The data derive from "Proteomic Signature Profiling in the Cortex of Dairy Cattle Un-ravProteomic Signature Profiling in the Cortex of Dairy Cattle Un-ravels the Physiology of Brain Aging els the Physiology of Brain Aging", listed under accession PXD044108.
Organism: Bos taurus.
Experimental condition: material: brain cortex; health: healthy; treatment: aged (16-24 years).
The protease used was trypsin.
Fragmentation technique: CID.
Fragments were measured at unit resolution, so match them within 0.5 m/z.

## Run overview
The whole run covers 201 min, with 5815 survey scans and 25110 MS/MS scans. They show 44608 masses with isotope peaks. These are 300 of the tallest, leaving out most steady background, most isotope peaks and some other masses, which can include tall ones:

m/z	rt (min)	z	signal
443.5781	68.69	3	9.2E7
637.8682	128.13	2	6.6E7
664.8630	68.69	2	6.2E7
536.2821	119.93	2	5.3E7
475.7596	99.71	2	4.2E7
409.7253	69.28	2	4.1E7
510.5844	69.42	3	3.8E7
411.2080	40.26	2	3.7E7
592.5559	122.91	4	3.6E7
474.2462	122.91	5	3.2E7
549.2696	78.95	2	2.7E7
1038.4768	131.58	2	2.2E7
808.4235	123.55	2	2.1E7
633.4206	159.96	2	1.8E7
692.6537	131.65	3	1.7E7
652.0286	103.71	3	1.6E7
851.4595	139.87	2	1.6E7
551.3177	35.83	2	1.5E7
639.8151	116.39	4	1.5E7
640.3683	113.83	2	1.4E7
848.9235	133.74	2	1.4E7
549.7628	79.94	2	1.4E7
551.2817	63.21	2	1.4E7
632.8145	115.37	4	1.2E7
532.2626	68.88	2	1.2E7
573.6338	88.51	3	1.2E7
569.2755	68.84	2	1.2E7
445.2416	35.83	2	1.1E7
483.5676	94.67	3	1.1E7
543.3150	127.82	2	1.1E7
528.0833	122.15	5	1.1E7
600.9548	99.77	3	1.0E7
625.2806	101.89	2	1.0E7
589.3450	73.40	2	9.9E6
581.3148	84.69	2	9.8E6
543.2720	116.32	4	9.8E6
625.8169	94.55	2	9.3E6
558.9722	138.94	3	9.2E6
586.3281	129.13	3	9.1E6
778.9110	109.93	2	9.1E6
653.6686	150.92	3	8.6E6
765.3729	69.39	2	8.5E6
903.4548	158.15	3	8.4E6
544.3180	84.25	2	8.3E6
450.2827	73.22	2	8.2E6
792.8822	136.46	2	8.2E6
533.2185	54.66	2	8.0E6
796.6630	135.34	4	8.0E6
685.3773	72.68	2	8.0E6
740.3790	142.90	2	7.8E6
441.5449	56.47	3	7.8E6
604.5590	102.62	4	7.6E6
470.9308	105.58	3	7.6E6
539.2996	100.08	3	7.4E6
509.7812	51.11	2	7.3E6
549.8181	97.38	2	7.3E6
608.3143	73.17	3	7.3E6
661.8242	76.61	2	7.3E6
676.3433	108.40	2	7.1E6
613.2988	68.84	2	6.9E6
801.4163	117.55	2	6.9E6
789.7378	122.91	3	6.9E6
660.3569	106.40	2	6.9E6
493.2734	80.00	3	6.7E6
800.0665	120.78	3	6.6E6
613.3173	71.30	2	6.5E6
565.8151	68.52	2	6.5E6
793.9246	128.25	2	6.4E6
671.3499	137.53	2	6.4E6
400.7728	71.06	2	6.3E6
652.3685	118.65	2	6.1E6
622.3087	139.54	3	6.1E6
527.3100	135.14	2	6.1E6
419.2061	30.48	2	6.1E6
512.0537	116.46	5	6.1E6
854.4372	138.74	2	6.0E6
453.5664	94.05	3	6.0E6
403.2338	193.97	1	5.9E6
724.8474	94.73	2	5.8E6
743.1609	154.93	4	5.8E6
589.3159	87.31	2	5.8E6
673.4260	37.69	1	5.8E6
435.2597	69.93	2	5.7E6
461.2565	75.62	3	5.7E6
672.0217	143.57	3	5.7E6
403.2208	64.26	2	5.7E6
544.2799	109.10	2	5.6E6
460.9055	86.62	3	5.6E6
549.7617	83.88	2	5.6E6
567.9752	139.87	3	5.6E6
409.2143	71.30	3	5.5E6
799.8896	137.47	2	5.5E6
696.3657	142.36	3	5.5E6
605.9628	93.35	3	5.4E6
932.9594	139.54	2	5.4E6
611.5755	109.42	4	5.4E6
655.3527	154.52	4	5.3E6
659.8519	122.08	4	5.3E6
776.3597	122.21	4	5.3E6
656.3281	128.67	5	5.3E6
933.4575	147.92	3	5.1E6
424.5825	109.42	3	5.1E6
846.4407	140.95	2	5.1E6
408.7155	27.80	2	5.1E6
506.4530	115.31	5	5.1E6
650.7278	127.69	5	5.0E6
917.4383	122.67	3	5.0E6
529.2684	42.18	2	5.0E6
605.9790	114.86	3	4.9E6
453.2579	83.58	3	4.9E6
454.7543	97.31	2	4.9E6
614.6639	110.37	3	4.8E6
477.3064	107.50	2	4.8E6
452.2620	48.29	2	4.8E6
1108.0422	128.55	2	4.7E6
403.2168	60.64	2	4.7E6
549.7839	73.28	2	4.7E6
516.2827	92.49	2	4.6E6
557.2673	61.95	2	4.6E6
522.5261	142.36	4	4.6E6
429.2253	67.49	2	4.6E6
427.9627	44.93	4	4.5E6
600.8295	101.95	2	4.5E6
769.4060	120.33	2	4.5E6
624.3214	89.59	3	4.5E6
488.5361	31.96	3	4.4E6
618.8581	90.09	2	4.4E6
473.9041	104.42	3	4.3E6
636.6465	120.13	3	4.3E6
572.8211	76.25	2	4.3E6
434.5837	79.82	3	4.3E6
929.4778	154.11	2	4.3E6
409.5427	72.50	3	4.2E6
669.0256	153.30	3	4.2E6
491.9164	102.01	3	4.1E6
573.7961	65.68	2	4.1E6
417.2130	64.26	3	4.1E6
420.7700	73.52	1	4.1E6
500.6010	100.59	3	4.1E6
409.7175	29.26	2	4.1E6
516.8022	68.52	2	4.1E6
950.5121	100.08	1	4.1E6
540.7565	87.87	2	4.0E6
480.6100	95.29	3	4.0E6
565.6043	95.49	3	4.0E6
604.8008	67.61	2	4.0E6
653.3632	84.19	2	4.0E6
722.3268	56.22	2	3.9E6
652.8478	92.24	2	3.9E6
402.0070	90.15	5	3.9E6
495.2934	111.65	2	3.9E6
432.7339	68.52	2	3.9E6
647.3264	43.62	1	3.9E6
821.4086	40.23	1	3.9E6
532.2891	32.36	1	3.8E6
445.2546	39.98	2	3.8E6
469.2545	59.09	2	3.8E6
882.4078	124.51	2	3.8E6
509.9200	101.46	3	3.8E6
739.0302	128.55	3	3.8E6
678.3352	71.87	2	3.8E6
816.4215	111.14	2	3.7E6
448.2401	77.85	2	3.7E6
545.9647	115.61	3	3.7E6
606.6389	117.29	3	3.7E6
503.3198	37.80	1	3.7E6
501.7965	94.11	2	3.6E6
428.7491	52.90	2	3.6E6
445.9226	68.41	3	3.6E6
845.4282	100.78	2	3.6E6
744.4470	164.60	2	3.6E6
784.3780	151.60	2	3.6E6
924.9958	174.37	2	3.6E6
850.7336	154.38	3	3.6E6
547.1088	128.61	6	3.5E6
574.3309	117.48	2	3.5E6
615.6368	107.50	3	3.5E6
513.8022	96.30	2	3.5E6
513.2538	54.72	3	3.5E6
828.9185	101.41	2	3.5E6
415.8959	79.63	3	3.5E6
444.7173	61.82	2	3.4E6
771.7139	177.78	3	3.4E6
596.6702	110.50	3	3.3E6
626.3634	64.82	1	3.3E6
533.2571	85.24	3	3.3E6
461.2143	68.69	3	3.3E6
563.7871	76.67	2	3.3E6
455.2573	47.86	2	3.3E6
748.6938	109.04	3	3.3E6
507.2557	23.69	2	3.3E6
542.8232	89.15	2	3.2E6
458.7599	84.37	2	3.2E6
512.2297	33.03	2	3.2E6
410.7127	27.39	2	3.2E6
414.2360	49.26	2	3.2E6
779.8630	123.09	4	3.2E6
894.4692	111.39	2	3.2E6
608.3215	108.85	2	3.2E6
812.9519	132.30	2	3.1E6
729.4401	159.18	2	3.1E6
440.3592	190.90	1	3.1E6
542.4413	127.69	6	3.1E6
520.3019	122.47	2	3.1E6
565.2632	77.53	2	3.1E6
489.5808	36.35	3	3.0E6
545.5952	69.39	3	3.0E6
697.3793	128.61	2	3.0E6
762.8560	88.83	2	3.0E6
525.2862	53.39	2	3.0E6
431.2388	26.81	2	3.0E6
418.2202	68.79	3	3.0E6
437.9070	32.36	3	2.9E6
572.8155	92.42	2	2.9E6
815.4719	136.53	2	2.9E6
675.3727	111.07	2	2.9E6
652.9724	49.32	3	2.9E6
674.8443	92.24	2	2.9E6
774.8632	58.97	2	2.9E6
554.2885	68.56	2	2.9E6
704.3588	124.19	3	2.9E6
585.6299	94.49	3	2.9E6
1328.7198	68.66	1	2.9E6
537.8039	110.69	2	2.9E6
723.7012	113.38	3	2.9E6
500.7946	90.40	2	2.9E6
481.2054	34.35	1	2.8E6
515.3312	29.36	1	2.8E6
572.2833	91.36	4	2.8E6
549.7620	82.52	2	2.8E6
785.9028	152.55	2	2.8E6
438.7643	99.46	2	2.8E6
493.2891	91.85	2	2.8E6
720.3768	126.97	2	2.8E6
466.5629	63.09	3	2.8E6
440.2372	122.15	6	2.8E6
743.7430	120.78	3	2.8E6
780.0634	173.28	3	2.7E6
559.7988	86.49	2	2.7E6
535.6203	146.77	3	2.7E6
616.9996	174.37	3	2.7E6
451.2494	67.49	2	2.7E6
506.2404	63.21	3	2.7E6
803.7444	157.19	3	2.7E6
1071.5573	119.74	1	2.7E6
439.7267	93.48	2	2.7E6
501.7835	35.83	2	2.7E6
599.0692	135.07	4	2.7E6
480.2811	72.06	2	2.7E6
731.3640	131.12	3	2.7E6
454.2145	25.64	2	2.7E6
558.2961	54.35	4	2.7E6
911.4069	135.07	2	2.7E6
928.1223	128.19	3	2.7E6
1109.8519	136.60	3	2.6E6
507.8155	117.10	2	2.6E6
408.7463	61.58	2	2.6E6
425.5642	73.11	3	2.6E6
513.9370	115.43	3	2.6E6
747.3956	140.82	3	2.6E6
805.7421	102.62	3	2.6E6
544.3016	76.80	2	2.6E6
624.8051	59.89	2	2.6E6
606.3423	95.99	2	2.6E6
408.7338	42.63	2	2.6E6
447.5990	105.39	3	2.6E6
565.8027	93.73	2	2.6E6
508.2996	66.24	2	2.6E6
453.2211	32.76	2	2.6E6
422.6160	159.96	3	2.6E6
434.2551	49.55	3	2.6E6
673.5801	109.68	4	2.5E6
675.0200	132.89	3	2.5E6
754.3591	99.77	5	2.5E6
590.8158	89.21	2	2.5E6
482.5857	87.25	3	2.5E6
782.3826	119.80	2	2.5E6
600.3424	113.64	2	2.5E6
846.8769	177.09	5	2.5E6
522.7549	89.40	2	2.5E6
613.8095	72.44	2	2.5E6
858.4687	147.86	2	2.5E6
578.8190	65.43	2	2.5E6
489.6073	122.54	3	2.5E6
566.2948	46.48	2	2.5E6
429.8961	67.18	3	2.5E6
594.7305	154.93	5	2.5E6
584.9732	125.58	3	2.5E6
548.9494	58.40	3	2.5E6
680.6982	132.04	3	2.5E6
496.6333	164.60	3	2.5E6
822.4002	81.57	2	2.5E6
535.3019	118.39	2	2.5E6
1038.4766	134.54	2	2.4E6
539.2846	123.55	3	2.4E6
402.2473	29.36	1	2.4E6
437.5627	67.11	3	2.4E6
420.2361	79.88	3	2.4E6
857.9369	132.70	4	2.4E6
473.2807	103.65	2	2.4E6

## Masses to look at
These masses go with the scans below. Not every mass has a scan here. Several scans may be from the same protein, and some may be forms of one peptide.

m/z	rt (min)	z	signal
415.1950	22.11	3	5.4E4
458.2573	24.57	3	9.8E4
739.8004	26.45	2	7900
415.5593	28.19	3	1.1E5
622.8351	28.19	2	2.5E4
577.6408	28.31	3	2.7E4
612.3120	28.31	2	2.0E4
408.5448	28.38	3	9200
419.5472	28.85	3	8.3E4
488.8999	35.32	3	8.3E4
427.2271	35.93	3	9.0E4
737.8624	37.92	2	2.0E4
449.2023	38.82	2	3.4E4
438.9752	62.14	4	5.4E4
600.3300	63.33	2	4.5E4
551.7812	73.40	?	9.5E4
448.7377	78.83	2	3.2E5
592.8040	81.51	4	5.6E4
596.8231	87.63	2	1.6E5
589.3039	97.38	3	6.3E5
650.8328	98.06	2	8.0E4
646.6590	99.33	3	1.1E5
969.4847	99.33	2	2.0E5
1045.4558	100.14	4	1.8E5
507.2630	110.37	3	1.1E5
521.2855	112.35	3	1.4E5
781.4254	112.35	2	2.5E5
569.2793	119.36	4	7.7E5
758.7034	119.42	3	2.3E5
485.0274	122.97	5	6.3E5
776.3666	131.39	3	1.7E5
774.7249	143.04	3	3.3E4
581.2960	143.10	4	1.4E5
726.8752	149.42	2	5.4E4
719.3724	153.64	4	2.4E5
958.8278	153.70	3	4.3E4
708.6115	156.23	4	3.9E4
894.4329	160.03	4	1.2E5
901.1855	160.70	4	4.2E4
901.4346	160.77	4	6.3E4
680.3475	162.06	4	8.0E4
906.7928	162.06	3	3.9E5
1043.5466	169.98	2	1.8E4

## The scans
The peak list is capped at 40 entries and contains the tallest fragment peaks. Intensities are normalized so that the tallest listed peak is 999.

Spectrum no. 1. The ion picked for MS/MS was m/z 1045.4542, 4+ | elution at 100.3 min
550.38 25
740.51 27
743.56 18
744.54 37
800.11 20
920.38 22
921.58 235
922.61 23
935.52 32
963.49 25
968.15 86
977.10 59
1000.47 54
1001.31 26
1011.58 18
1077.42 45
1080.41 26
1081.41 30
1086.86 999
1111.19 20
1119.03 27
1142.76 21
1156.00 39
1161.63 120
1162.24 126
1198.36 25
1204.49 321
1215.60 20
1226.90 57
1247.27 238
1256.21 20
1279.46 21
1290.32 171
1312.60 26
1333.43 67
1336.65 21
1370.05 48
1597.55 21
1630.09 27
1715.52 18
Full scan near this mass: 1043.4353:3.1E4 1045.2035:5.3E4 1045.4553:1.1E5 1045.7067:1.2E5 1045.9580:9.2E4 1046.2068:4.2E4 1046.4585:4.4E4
Identified fragments: y7 = 921.58 | y7 M+1 = 922.61 | b17-H2O++ = 968.15 | b17++ = 977.10 | y16++ = 1000.47 | b28+++ = 1086.86 | b30+++ = 1161.63 | b31+++ = 1204.49 | b32+++ = 1247.27 | b33+++ = 1290.32 | b14 = 1597.55
Possible peptides: {"LMDVLYASDEHEGHPEEPEAEEQVHEQQPQQQEEY as its M+1 isotope": 0.75, "other": 0.25}

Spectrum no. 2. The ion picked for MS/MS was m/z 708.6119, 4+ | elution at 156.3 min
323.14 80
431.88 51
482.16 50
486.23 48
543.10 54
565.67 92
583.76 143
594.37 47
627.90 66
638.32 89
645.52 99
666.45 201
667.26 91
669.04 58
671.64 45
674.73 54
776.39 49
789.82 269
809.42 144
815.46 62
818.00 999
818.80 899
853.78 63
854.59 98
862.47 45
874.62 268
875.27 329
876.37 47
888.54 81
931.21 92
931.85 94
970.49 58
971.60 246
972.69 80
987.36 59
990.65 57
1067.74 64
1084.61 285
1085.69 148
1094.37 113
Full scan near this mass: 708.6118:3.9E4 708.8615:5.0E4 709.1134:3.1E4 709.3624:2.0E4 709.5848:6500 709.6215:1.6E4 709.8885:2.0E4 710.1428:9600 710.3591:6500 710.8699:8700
Identified fragments: b9++ = 486.23 | b10++ = 543.10 | y9++ = 565.67 | y15+++ = 583.76 | b6-NH3 = 594.37 | b12++ = 627.90 | y5 = 645.52 | y11++ = 666.45 | y13++ = 789.82 | y14++ = 818.00 | y15++ or y23+++ = 874.62 | y7 = 888.54 | y16++ = 931.21 | b9 = 971.60 | b10-NH3 = 1067.74 | b10 = 1084.61 | b10 M+1 = 1085.69 | b20++ = 1094.37
Possible peptides: {"[-17.0265]-QVGNKTEC[+57.0215]ALLGFVSDLKQDYHAVR": 0.90}

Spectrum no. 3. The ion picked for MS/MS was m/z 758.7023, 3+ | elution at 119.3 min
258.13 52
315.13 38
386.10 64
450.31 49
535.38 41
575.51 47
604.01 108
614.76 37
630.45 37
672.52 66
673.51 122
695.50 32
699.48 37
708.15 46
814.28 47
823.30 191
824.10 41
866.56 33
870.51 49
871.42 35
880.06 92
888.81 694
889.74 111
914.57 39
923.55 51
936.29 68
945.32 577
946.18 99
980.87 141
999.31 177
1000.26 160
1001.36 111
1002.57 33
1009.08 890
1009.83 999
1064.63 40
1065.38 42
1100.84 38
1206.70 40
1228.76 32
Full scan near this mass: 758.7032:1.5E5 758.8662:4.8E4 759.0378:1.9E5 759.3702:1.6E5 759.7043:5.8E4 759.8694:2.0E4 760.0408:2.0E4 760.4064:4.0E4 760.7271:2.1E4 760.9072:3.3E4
Identified fragments: b2 = 258.13 | b3 = 315.13 | b4 = 386.10 | y4 = 535.38 | y10++ = 614.76 | y12++ = 708.15 | y14++ = 823.30 | b16++ = 870.51 | y15++ = 888.81 | y7 = 914.57 | y16++ = 945.32 | y17++ = 980.87 | b18++ = 999.31 | y18++ = 1009.08 | b19++ = 1064.63 | y10 = 1228.76
Possible peptides: {"AWGAIMTEADKVSELHQEMK": 0.99}

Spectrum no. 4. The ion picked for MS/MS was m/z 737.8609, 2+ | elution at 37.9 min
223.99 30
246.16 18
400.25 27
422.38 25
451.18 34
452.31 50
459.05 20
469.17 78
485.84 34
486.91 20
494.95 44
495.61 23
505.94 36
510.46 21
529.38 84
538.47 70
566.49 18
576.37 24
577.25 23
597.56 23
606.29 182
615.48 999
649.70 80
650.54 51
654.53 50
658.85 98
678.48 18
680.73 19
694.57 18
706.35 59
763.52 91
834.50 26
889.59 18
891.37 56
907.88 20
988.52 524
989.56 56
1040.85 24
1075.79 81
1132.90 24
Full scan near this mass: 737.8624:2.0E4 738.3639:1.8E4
Identified fragments: b3 = 246.16 | b5 = 400.25 | y4 = 422.38 | b6-H2O = 469.17 | y11++ = 494.95 | y12-H2O++ = 529.38 | y12++ = 538.47 | y14-H2O++ = 606.29 | y14++ = 615.48 | y15++ = 658.85 | y7 = 706.35 | y8 = 763.52 | y9 = 834.50 | y10 = 891.37 | y11 = 988.52 | y11 M+1 = 989.56 | y12 = 1075.79
Possible peptides: {"TGSPGSPGAGGVQSTSK": 0.99}

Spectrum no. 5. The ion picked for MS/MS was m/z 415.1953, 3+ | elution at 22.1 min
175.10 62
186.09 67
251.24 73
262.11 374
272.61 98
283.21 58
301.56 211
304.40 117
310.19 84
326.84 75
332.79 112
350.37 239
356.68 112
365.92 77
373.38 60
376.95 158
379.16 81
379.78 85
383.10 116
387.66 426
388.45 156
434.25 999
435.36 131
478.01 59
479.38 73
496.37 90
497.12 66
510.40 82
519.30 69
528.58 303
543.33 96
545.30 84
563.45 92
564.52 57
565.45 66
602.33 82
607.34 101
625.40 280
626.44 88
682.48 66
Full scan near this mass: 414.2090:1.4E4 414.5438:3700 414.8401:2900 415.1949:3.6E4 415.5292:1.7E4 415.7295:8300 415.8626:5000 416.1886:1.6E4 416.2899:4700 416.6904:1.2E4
Identified fragments: y1 = 175.10 | b2 = 251.24 | y2 = 262.11 | b6-H2O++ = 304.40 | y6++ = 310.19 | b7-H2O++ = 332.79 | y4 = 434.25 | y4 M+1 = 435.36 | b5 = 496.37 | y10++ = 497.12 | y5-NH3 = 545.30 | b6-H2O = 607.34 | b6 = 625.40 | b6 M+1 = 626.44 | b7 = 682.48
Possible peptides: {"LHTGSEGQGDSR": 0.99}

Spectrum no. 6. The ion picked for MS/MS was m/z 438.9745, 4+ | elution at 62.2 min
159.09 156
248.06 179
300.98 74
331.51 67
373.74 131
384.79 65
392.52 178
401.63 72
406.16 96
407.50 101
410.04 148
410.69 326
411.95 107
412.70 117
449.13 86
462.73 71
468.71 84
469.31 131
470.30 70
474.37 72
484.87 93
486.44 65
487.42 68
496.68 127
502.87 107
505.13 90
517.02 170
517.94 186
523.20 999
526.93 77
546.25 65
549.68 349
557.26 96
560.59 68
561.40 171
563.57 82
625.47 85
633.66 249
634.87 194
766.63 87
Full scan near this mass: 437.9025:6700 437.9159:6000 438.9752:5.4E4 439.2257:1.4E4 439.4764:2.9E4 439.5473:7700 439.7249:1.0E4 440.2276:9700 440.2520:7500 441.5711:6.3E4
Identified fragments: a2 = 159.09 | y2 = 248.06 | y8++ = 449.13 | y12+++ = 468.71 | y4 = 505.13 | b9++ or y13+++ = 523.20 | y11++ = 633.66
Possible peptides: {"DAYHKQIMGGFKETK": 0.99}

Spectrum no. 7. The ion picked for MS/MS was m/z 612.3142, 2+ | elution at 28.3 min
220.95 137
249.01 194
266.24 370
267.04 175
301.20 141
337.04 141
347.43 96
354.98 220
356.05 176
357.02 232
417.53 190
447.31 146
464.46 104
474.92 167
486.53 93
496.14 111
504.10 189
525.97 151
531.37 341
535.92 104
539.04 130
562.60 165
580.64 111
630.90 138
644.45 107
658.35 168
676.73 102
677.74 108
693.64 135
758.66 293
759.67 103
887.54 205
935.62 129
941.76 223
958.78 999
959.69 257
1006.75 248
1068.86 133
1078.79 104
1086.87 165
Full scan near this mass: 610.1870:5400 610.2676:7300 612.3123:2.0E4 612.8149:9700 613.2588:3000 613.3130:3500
Identified fragments: b2 = 266.24 | y4 = 417.53 | b9++ = 504.10 | y5 = 531.37 | b5-H2O = 562.60 | b5 = 580.64 | y6 = 644.45 | b6 = 693.64 | y7 = 758.66 | y7 M+1 = 759.67 | y8 = 887.54 | b8 = 935.62 | y9-NH3 = 941.76 | y9 = 958.78 | y9 M+1 = 959.69 | b9 = 1006.75 | y10-H2O = 1068.86 | y10 = 1086.87
Possible peptides: {"HQAENINQAAK": 0.99}

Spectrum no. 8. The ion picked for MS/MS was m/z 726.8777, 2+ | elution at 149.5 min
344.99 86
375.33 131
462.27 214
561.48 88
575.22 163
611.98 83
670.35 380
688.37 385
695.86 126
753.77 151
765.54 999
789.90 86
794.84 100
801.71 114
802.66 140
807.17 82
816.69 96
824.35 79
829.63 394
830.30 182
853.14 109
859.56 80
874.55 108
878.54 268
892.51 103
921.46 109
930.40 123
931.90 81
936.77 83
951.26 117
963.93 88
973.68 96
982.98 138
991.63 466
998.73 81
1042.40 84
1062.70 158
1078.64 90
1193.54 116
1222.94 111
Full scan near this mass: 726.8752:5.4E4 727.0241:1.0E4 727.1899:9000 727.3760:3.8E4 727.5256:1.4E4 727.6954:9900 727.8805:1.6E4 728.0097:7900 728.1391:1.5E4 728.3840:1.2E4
Identified fragments: y3 = 375.33 | b4 or y4 = 462.27 | y5 = 561.48 | b5 = 575.22 | y11++ = 611.98 | b6-H2O = 670.35 | b6 = 688.37 | y7 = 765.54 | b8-H2O = 874.55 | y8 = 878.54 | b8 = 892.51 | y9 = 991.63 | y10 = 1062.70 | b10 = 1078.64 | b11 = 1193.54
Possible peptides: {"TEC[+57.0215]ALLGFVSDLK": 0.99}

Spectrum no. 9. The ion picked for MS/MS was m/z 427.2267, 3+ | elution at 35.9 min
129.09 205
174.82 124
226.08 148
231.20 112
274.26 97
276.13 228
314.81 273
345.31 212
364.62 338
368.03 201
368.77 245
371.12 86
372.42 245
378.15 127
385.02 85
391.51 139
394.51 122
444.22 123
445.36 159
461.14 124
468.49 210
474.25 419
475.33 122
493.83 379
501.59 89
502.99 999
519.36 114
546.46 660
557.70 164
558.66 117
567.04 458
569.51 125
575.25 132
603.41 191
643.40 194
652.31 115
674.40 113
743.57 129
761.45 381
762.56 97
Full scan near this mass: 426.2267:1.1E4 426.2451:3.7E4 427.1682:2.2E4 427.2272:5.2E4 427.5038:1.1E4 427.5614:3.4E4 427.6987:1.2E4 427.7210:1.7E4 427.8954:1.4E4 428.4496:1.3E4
Identified fragments: y2 = 274.26 | b2 = 276.13 | y3 = 345.31 | y8++ = 445.36 | b8++ = 468.49 | y4 = 474.25 | y4 M+1 = 475.33 | y9-H2O++ = 493.83 | y9++ = 502.99 | b4 = 519.36 | y10++ = 567.04 | y5 = 603.41 | y6 = 674.40 | y7 = 761.45 | y7 M+1 = 762.56
Possible peptides: {"FKDKSAEEAVR": 0.99}

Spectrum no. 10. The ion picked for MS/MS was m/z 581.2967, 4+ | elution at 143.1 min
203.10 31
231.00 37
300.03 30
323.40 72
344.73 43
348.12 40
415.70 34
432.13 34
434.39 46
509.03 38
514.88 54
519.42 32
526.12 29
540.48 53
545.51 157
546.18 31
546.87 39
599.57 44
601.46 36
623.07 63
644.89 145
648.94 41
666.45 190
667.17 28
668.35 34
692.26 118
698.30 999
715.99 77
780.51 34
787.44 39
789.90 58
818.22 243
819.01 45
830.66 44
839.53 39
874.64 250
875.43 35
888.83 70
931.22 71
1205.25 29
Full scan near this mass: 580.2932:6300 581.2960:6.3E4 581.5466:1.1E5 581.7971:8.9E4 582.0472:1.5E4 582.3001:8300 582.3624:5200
Identified fragments: y14+++ = 545.51 | a5 = 546.87 | y5 = 644.89 | y11++ = 666.45 | y18-NH3+++ or y18-H2O+++ = 692.26 | y18+++ = 698.30 | y14++ = 818.22 | y15++ = 874.64
Possible peptides: {"TEC[+57.0215]ALLGFVSDLKQDYHAVR": 0.99}

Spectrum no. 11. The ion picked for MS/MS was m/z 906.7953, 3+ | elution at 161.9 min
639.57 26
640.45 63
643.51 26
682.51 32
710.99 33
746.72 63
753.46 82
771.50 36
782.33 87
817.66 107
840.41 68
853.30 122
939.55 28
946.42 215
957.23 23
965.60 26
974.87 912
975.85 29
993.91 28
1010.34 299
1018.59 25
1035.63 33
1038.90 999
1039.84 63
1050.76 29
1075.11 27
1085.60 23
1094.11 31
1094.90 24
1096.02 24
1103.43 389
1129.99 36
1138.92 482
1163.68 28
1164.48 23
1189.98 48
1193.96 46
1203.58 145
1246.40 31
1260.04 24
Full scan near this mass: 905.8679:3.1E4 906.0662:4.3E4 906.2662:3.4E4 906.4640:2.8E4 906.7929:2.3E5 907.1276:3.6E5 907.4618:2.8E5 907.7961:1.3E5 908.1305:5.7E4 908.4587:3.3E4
Identified fragments: b6 = 643.51 | b8-H2O = 753.46 | b8 = 771.50 | y15++ = 782.33 | y16++ = 817.66 | y17++ = 853.30 | y19++ or y8-NH3 = 946.42 | y20++ = 974.87 | y21++ = 1010.34 | y22++ = 1038.90 | b12 = 1085.60 | y23++ = 1103.43 | y24++ = 1138.92 | y10 = 1163.68 | y25++ = 1203.58
Possible peptides: {"LSLEAEGAGEGAAAAGAELSALEEAFRK": 0.99}

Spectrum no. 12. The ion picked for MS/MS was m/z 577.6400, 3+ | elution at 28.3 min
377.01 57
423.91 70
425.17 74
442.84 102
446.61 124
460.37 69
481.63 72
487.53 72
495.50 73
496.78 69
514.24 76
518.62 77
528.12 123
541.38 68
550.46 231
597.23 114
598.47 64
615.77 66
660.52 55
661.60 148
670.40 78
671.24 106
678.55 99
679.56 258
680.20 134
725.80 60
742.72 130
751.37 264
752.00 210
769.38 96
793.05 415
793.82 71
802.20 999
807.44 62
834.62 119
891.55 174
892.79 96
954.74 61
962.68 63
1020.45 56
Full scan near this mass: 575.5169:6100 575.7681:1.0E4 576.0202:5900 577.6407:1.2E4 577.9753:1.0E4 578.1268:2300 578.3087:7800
Identified fragments: y9++ = 446.61 | y5 = 550.46 | y6-H2O = 660.52 | y6 = 678.55 | y15++ = 679.56 | y17++ or b9-H2O = 751.37 | b9 = 769.38 | b18++ = 793.05 | y18++ = 802.20 | y8 = 834.62 | y9 = 891.55 | b12 = 954.74 | y10 = 962.68
Possible peptides: {"KTGSPGSPGAGGVQSTSKK": 0.99}

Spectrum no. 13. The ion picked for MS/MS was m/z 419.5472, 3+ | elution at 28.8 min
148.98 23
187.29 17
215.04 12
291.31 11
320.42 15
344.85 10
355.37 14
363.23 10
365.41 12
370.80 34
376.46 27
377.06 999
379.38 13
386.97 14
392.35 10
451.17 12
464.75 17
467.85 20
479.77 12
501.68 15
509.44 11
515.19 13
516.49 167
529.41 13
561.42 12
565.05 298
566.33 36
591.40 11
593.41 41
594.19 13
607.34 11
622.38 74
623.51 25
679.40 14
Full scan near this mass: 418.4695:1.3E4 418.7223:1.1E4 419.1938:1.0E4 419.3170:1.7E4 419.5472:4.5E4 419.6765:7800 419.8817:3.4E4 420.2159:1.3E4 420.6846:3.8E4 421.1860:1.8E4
Identified fragments: y11+++ = 377.06 | y9++ = 467.85 | y10++ = 516.49 | y11++ = 565.05 | y12++ = 593.41
Possible peptides: {"AGPPAAGKDETSR": 0.99}

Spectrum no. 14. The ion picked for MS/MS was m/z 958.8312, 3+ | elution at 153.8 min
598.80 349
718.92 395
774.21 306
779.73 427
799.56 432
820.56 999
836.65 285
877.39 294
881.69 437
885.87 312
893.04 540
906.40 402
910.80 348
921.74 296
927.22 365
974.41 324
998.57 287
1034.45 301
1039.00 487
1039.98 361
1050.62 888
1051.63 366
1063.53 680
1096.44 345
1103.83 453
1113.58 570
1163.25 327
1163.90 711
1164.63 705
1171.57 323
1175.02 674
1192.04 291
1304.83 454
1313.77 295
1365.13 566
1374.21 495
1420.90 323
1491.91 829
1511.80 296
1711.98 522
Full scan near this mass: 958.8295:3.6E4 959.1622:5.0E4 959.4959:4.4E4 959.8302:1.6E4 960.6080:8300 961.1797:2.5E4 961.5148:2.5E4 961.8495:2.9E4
Relative to scan 11, this peptide measures about 156.11 Da heavier. Recurring here: that scan's y10, y20++ and y22++. Moved by the same mass: scan 11's b6 to 799.56 (b7 here).
Identified fragments: y6 = 779.73 | b7 = 799.56 | y18++ = 881.69 | y20++ = 974.41 | y22++ = 1039.00 | y9 = 1050.62 | y9 M+1 = 1051.63 | y10 = 1163.90 | b28++ = 1365.13 | y13 = 1420.90 | y14 = 1491.91 | b17 = 1511.80 | b19 = 1711.98
Possible peptides: {"RLSLEAEGAGEGAAAAGAELSALEEAFRK": 0.90}

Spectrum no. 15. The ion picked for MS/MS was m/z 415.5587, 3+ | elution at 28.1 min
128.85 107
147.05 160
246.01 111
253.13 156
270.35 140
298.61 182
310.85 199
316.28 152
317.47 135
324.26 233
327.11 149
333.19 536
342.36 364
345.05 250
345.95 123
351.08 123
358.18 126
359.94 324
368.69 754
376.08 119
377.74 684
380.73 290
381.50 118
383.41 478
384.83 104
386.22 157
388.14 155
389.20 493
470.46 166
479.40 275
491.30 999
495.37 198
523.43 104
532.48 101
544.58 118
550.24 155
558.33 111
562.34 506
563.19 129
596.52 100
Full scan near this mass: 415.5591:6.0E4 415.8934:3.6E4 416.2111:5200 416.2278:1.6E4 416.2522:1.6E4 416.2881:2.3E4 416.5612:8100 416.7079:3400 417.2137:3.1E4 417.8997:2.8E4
Identified fragments: y1 = 147.05 | b6++ = 342.36 | y7++ = 376.08 | b7++ = 377.74 | y3-H2O = 386.22 | y4 = 491.30 | b4 = 495.37 | y5 = 562.34 | y5 M+1 = 563.19
Possible peptides: {"IRPQTSASEKQ": 0.99}

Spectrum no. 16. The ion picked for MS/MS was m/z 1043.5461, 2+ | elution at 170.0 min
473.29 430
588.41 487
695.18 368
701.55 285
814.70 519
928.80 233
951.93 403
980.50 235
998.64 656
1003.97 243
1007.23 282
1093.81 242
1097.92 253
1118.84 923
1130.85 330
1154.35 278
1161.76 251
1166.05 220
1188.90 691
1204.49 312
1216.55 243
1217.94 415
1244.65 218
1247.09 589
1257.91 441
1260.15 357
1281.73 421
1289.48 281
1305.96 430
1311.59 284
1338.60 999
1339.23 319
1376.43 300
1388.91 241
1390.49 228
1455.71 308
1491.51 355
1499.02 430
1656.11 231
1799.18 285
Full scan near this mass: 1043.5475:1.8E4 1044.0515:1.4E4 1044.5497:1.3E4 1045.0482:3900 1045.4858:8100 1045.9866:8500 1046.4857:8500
Identified fragments: y4 = 473.29 | y5 = 588.41 | y6 = 701.55 | y7 = 814.70 | y17++ = 951.93 | y10 = 1118.84 | y11 = 1281.73 | y12 = 1338.60 | b14 = 1499.02 | y15 = 1656.11 | b17 = 1799.18
Possible peptides: {"LAFVGFLGYC[+57.0215]SGLIDNAIR": 0.99}

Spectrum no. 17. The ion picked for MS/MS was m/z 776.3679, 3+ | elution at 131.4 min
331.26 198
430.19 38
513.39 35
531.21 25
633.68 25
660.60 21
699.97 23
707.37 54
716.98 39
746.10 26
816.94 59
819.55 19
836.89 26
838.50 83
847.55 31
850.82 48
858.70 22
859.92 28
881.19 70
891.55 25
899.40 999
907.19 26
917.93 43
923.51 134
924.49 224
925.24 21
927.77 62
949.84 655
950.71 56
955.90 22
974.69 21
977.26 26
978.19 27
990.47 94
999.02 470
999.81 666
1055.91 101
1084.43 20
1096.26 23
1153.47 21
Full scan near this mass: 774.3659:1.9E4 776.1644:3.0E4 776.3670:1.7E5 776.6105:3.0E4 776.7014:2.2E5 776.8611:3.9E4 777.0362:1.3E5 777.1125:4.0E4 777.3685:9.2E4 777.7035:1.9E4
Identified fragments: b3 = 331.26 | b4 = 430.19 | b5-H2O = 513.39 | b5 = 531.21 | y15++ = 899.40 | y16++ = 949.84 | y17-NH3++ or y17-H2O++ = 990.47 | y17++ = 999.02 | y18++ = 1055.91
Possible peptides: {"C[+57.0215]GIVTPGDDFLC[+57.0215]LEGKEFNR": 0.90}

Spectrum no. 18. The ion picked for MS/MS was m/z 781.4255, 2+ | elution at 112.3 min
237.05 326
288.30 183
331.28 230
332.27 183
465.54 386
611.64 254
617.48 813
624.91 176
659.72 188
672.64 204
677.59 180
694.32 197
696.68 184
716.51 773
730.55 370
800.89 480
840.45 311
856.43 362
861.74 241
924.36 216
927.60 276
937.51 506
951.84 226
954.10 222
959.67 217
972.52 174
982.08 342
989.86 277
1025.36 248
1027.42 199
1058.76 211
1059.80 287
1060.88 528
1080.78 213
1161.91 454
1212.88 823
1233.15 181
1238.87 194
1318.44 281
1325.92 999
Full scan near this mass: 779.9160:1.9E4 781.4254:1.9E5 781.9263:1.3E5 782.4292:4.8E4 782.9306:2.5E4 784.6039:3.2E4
Identified fragments: b3 or y2 = 288.30 | y5 = 617.48 | y12-H2O++ = 672.64 | y6 = 716.51 | b9-H2O = 927.60 | y8 = 989.86 | b10 = 1059.80 | y9 = 1060.88 | y10 = 1161.91
Possible peptides: {"VTSLTAC[+57.0215]LVNQSLR": 0.99}

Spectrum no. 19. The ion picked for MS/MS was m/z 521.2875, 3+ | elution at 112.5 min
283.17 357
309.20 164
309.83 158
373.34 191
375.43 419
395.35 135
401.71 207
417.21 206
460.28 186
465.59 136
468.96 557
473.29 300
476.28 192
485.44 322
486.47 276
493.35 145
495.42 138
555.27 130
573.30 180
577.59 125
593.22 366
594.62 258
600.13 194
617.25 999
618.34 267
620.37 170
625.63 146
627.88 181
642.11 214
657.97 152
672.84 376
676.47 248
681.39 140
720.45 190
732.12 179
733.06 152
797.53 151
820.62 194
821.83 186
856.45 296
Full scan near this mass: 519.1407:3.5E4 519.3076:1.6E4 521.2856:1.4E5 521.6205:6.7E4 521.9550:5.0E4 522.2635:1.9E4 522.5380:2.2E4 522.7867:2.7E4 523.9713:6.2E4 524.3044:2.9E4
Identified fragments: y3 = 375.43 | b9++ = 473.29 | y8++ = 495.42 | b6 = 573.30 | b11++ = 594.62 | y5 = 617.25 | y5 M+1 = 618.34 | y12++ = 681.39 | y13++ = 732.12
Possible peptides: {"VTSLTAC[+57.0215]LVNQSLR": 0.99}

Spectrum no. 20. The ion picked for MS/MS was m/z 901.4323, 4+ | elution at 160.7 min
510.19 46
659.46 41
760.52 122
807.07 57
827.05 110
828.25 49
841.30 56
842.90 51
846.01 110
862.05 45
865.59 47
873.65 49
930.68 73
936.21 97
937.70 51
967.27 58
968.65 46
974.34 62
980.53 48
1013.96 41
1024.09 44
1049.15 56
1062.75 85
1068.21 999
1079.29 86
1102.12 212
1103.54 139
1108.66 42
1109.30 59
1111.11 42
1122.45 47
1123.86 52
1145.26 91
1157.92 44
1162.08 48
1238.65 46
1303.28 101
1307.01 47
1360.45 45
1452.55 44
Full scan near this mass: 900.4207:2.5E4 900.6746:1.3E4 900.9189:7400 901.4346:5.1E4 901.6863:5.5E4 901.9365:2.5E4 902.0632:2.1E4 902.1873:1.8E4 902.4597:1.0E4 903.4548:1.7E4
Identified fragments: y6 = 659.46 | y7 = 760.52 | y14++ = 807.07 | y8 = 873.65 | y9 = 930.68 | y25+++ = 936.21 | y18++ = 1024.09 | y29+++ = 1068.21 | y20++ = 1109.30 | y23++ = 1303.28
Possible peptides: {"IGETPLADSILC[+57.0215]DGLTDAFHNYHMGITAENVAR as its M+1 isotope": 0.40, "IGETPLADSILC[+57.0215]DGLTDAFHN[+0.9840]YHMGITAENVAR": 0.20, "other": 0.40}
The 1 Da shift has two readings: isotope or deamidation.

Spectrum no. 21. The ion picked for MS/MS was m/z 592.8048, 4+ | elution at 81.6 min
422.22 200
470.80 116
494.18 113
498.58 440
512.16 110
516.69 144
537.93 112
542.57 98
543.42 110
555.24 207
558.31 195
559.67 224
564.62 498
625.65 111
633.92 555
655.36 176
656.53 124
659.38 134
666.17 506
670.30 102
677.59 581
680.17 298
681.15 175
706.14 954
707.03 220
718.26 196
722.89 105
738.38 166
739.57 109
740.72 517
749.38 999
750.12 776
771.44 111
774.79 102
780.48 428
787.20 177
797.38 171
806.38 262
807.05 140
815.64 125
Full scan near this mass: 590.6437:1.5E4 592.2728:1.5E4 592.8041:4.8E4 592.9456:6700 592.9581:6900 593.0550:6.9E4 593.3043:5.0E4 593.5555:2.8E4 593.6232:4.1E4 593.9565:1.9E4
Identified fragments: y4 = 512.16 | y11++ = 633.92 | b5 = 659.38 | y12++ = 677.59 | y13++ = 706.14 | y6 = 738.38 | y14++ = 749.38
Possible peptides: {"DTKKWVLSGSN[+0.9840]GVTRPEYSSR": 0.90}

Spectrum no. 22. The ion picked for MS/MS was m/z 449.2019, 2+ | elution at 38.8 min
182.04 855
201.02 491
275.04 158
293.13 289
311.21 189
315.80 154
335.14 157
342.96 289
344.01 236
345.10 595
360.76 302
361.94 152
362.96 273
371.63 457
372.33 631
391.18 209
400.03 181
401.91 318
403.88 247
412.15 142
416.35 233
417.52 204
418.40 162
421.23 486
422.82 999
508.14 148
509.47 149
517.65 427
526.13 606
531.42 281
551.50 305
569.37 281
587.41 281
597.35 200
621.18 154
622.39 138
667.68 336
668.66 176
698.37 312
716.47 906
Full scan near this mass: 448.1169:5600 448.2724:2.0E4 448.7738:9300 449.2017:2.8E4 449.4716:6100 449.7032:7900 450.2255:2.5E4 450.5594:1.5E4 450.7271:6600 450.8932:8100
Identified fragments: y2 = 311.21 | b4 = 372.33 | b6-H2O = 569.37 | b6 = 587.41 | y5 = 597.35 | b7 = 716.47
Possible peptides: {"ATQASQEY": 0.99}

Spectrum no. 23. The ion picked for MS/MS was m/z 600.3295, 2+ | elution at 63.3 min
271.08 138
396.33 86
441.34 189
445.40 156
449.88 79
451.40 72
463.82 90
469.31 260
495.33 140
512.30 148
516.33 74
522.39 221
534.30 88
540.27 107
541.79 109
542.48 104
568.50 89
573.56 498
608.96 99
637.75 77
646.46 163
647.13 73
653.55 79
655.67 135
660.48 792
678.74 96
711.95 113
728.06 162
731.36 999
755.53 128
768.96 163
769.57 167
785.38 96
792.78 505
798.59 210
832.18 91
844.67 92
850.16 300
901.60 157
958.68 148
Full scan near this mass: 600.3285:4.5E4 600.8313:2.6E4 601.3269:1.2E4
Identified fragments: a6 = 441.34 | y4 = 445.40 | b6 = 469.31 | y5 = 516.33 | b7-H2O = 522.39 | b7 = 540.27 | y6 = 573.56 | y7 = 660.48 | y8 = 731.36 | b10 = 755.53 | y9 = 844.67 | y10 = 901.60 | y11 = 958.68
Possible peptides: {"LGAGGLASGAAAQR": 0.99}

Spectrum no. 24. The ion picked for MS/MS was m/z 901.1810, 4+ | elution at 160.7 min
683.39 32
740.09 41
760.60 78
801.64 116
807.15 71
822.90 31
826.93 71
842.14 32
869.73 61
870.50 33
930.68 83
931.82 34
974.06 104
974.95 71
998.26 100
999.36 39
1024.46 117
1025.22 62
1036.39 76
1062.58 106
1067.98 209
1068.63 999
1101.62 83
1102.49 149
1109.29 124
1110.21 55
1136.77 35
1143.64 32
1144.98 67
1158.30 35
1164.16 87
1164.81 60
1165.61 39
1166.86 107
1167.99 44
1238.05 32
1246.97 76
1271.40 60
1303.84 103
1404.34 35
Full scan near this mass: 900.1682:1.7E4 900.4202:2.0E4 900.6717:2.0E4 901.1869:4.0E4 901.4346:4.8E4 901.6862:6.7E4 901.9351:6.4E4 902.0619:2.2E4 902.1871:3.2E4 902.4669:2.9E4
Identified fragments: y9 = 930.68 | y9 M+1 = 931.82 | y18++ = 1024.46 | y29+++ = 1067.98 | y30+++ = 1101.62 | y20++ = 1109.29 | y21++ = 1166.86
Possible peptides: {"IGETPLADSILC[+57.0215]DGLTDAFHNYHMGITAENVAR": 0.90}

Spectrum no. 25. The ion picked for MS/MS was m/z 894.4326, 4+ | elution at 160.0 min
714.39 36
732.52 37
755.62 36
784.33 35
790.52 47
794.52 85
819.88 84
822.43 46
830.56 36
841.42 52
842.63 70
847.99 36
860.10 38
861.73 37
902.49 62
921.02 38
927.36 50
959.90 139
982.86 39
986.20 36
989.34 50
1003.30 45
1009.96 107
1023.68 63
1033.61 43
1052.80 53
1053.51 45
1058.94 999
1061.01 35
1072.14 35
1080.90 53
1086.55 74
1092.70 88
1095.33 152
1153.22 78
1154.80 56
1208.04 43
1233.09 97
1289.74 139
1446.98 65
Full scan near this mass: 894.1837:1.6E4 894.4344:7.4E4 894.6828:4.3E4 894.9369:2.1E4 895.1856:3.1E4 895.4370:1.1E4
Identified fragments: y7-H2O = 714.39 | y7 = 732.52 | b16-H2O++ = 819.88 | y17++ = 959.90 | y10 = 1033.61 | y29+++ = 1058.94 | y30+++ or b11-H2O = 1092.70 | y20++ = 1095.33 | y21++ = 1153.22 | y22++ = 1233.09 | y23++ = 1289.74
Possible peptides: {"IGETPLADSILC[+57.0215]DGLTDAFHN[+0.9840]YHMGITAENVAK": 0.60, "IGETPLADSILC[+57.0215]DGLTDAFHNYHMGITAENVAK as its M+1 isotope": 0.10, "other": 0.30}
The 1 Da shift has two readings: isotope or deamidation.

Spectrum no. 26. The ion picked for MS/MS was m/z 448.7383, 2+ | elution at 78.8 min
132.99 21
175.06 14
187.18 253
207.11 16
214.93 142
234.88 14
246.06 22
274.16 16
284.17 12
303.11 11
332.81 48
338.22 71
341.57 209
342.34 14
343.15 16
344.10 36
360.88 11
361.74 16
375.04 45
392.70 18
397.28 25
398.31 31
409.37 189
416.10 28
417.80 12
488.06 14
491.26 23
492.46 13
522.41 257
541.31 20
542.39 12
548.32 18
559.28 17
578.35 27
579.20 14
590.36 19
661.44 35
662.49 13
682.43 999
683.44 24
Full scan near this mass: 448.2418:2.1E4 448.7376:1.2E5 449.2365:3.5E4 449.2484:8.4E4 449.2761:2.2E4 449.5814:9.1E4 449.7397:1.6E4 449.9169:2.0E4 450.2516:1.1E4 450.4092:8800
Identified fragments: a2 = 187.18 | b2 = 214.93 | y2 = 338.22 | y5++ = 341.57 | b3 = 375.04 | y6++ = 398.31 | y3 = 409.37 | y4 = 522.41 | b5-H2O = 541.31 | y5 = 682.43 | y5 M+1 = 683.44
Possible peptides: {"TLC[+57.0215]IAYR": 0.50, "TIC[+57.0215]IAYR": 0.50}
The I/L forms fit the peaks equally well.

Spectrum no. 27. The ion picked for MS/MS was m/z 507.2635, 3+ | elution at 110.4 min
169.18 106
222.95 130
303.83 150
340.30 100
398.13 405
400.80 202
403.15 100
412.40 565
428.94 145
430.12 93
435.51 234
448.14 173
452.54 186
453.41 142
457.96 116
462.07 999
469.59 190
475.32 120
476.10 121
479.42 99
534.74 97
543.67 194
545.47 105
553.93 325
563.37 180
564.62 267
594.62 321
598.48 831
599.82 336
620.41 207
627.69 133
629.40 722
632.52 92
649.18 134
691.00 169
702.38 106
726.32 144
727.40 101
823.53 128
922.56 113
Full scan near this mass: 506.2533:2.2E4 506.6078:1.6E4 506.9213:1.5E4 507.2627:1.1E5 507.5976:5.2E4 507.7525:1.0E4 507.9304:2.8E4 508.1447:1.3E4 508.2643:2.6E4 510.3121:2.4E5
Identified fragments: y6++ = 398.13 | b7++ = 412.40 | y3 = 435.51 | b8++ = 462.07 | b9++ = 543.67 | y4 = 598.48 | b6 = 726.32 | b7 = 823.53 | b8 = 922.56
Possible peptides: {"WVHSSEPVYFLR": 0.90}

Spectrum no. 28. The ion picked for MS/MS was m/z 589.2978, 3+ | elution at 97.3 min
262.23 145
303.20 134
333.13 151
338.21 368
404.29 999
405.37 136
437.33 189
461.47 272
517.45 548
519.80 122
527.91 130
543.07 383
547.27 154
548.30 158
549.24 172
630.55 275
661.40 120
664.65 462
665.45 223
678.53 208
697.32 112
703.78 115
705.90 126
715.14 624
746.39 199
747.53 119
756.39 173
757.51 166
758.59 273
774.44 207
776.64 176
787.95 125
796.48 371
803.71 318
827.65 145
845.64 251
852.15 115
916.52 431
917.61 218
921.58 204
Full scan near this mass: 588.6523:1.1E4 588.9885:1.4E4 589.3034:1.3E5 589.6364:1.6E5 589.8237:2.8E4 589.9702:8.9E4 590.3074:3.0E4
Identified fragments: y2 = 338.21 | y3 = 437.33 | b10-H2O++ = 543.07 | y4-H2O = 547.27 | y4-NH3 = 548.30 | b5 = 549.24 | b6-NH3 = 661.40 | y5 = 664.65 | b6 = 678.53 | b13-H2O++ = 705.90 | b13++ = 715.14 | y13++ = 758.59 | b14++ = 796.48 | y6 = 827.65
Possible peptides: {"HLNLAESSSYVQVYR": 0.90}

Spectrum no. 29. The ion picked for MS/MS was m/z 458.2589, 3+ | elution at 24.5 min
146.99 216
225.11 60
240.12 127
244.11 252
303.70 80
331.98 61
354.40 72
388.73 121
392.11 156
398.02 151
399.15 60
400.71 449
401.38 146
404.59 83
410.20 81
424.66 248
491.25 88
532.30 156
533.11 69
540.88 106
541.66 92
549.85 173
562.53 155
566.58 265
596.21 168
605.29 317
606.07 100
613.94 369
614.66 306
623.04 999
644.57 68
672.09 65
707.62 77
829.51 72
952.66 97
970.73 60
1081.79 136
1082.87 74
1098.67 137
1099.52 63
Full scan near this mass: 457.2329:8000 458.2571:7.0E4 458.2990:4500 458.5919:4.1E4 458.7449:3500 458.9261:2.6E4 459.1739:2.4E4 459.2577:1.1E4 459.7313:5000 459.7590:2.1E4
Identified fragments: y1 = 146.99 | b2-NH3 = 225.11 | b3 or b7-NH3++ = 398.02 | y4 = 491.25 | b10-H2O++ = 540.88 | b10++ = 549.85 | y10++ = 566.58 | b11++ = 613.94 | y11++ = 623.04 | b10 = 1098.67 | b10 M+1 = 1099.52
Possible peptides: {"KIRPQTSASEKQ": 0.99}

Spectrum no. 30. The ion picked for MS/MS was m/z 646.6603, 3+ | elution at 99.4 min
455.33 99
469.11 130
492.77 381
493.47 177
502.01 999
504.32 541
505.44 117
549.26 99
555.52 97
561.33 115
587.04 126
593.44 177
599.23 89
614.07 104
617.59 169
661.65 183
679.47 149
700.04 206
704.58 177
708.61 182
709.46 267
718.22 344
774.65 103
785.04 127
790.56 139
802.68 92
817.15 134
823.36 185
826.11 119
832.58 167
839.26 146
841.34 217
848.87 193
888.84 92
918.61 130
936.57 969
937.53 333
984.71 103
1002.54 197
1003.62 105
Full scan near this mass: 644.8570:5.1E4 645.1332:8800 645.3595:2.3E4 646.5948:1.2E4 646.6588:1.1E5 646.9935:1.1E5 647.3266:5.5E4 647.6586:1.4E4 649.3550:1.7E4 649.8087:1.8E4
Identified fragments: b8++ = 469.11 | y9++ = 502.01 | y4 = 504.32 | y4 M+1 = 505.44 | b12++ = 661.65 | y6 = 704.58 | b13++ = 718.22 | b14++ = 774.65 | b7 = 823.36 | b15++ = 839.26 | y15++ = 841.34 | b8 = 936.57 | b8 M+1 = 937.53 | y9 = 1002.54 | y9 M+1 = 1003.62
Possible peptides: {"[+42.0106]-TNPTEHTLPSNSILESR": 0.99}

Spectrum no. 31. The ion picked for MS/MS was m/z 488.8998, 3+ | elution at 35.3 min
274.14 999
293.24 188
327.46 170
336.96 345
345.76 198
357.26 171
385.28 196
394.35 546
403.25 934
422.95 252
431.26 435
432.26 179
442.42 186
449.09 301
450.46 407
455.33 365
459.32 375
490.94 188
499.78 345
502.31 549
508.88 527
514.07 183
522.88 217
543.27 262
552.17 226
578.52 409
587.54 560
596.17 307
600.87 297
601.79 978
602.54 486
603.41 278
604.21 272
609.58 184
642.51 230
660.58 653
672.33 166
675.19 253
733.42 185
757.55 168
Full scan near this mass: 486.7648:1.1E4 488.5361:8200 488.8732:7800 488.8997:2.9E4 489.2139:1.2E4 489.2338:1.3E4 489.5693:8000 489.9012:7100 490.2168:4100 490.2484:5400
Identified fragments: y2 = 274.14 | b7++ = 345.76 | y3-H2O = 385.28 | y3 = 403.25 | b9-H2O++ or y8-H2O++ = 422.95 | b4 = 449.09 | y4 = 502.31 | y10++ = 508.88 | b11-H2O++ = 522.88 | y11++ = 552.17 | b12++ = 596.17 | y6 = 660.58 | b7-H2O = 672.33
Possible peptides: {"HSHSPGSDGTVEVR": 0.99}

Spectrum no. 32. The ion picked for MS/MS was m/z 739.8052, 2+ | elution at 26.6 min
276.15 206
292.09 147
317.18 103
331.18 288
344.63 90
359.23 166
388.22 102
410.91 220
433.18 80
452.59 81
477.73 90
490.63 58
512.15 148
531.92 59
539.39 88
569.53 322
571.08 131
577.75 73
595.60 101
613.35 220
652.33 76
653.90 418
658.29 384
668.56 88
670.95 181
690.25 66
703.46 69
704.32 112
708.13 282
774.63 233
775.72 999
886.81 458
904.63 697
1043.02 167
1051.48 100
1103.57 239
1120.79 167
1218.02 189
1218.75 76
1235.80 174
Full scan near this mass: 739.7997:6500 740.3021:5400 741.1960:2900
Identified fragments: y3 or a4 = 331.18 | b4 = 359.23 | y13++ = 653.90 | b7 = 704.32 | y8 = 775.72 | y9 = 904.63 | y11-NH3 = 1103.57 | y11 = 1120.79 | b13-NH3 = 1218.75 | b13 = 1235.80
Possible peptides: {"GDDASEEGQN[+0.9840]GSSPK": 0.40, "GDDASEEGQ[+0.9840]NGSSPK": 0.05, "other": 0.55}
The fragments leave the site open.

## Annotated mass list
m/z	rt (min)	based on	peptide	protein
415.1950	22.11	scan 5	LHTGSEGQGDSR	RAP1GAP2
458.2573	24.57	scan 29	KIRPQTSASEKQ	PRXL2A
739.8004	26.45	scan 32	GDDASEEGQN[+0.9840]GSSPK (only a guess)	ADD1, if the peptide is right
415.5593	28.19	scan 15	IRPQTSASEKQ	PRXL2A
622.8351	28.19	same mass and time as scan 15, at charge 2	IRPQTSASEKQ	PRXL2A
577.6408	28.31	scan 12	KTGSPGSPGAGGVQSTSKK	DYNC1LI2
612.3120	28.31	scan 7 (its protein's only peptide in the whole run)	HQAENINQAAK	BCAP29 (rests on one peptide)
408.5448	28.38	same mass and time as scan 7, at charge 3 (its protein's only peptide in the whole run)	HQAENINQAAK	BCAP29 (rests on one peptide)
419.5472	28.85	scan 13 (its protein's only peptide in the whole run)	AGPPAAGKDETSR	CSPG5 (rests on one peptide)
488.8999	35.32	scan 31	HSHSPGSDGTVEVR	IGSF21
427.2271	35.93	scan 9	FKDKSAEEAVR	TPPP
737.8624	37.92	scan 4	TGSPGSPGAGGVQSTSK	DYNC1LI2
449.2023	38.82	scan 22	ATQASQEY	H2AFX
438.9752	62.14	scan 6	DAYHKQIMGGFKETK	PACSIN1
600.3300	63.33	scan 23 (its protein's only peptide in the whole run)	LGAGGLASGAAAQR	PRRT1 (rests on one peptide)
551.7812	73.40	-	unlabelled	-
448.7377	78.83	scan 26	TLC[+57.0215]IAYR (I or L uncertain)	ATP2B4
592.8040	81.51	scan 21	DTKKWVLSGSN[+0.9840]GVTRPEYSSR	THY1
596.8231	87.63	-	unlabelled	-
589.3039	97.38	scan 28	HLNLAESSSYVQVYR	PACSIN1
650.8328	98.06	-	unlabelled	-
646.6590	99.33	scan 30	[+42.0106]-TNPTEHTLPSNSILESR	ATP2B4
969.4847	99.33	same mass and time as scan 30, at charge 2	[+42.0106]-TNPTEHTLPSNSILESR	ATP2B4
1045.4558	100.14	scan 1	LMDVLYASDEHEGHPEEPEAEEQVHEQQPQQQEEY as its M+1 isotope (uncertain)	MAPRE2, if the peptide is right
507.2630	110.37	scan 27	WVHSSEPVYFLR	IGSF21
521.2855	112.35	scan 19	VTSLTAC[+57.0215]LVNQSLR	THY1
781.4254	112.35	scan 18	VTSLTAC[+57.0215]LVNQSLR	THY1
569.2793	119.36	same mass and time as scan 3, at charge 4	AWGAIMTEADKVSELHQEMK	PACSIN1
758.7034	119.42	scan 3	AWGAIMTEADKVSELHQEMK	PACSIN1
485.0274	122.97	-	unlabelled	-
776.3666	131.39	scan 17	C[+57.0215]GIVTPGDDFLC[+57.0215]LEGKEFNR	ATP2B4
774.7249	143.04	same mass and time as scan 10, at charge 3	TEC[+57.0215]ALLGFVSDLKQDYHAVR	ATP2B4
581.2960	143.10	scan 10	TEC[+57.0215]ALLGFVSDLKQDYHAVR	ATP2B4
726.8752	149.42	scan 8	TEC[+57.0215]ALLGFVSDLK	ATP2B4
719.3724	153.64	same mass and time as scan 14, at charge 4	RLSLEAEGAGEGAAAAGAELSALEEAFRK	TPPP
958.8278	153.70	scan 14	RLSLEAEGAGEGAAAAGAELSALEEAFRK	TPPP
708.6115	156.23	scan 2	[-17.0265]-QVGNKTEC[+57.0215]ALLGFVSDLKQDYHAVR	ATP2B4
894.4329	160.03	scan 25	IGETPLADSILC[+57.0215]DGLTDAFHN[+0.9840]YHMGITAENVAK (uncertain)	ACAT2, if the peptide is right
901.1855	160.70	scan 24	IGETPLADSILC[+57.0215]DGLTDAFHNYHMGITAENVAR	a variant or close relative of ACAT2
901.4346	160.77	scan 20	IGETPLADSILC[+57.0215]DGLTDAFHNYHMGITAENVAR as its M+1 isotope (only a guess)	a variant or close relative of ACAT2, if the peptide is right
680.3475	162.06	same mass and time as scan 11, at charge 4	LSLEAEGAGEGAAAAGAELSALEEAFRK	TPPP
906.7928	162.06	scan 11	LSLEAEGAGEGAAAAGAELSALEEAFRK	TPPP
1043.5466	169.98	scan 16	LAFVGFLGYC[+57.0215]SGLIDNAIR	NDUFC2

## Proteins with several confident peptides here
- Scans 2, 8, 10, 17, 26 and 30: 6 peptides of Plasma membrane calcium-transporting ATPase 4 (ATP2B4, D3K0R6). These scans cover residues 2-18, 530-554, 637-643 and 710-729 of its 1207 residues.
- Scans 3, 6 and 28: 3 peptides of Protein kinase C and casein kinase substrate in neurons protein 1 (PACSIN1, A7MBI0). These scans cover residues 83-102, 119-133 and 255-269 of its 444 residues.
- Scans 4 and 12: 2 peptides of Dynein light intermediate chain (DYNC1LI2, F1MBQ0). These scans cover residues 363-381 of its 415 residues.
- Scans 9, 11 and 14: 3 peptides of Tubulin polymerization-promoting protein (TPPP, Q27957). These scans cover residues 28-56 and 127-137 of its 218 residues.
- Scans 15 and 29: 2 peptides of Peroxiredoxin-like 2A (PRXL2A, Q3ZBK2). These scans cover residues 207-218 of its 218 residues.
- Scans 18, 19 and 21: 2 peptides of Thy-1 membrane glycoprotein (THY1, F6QMY2). These scans cover residues 65-78 and 100-120 of its 204 residues.
- Scans 27 and 31: 2 peptides of Immunoglobulin superfamily member 21 (IGSF21, F1MIH0). These scans cover residues 277-302 of its 468 residues.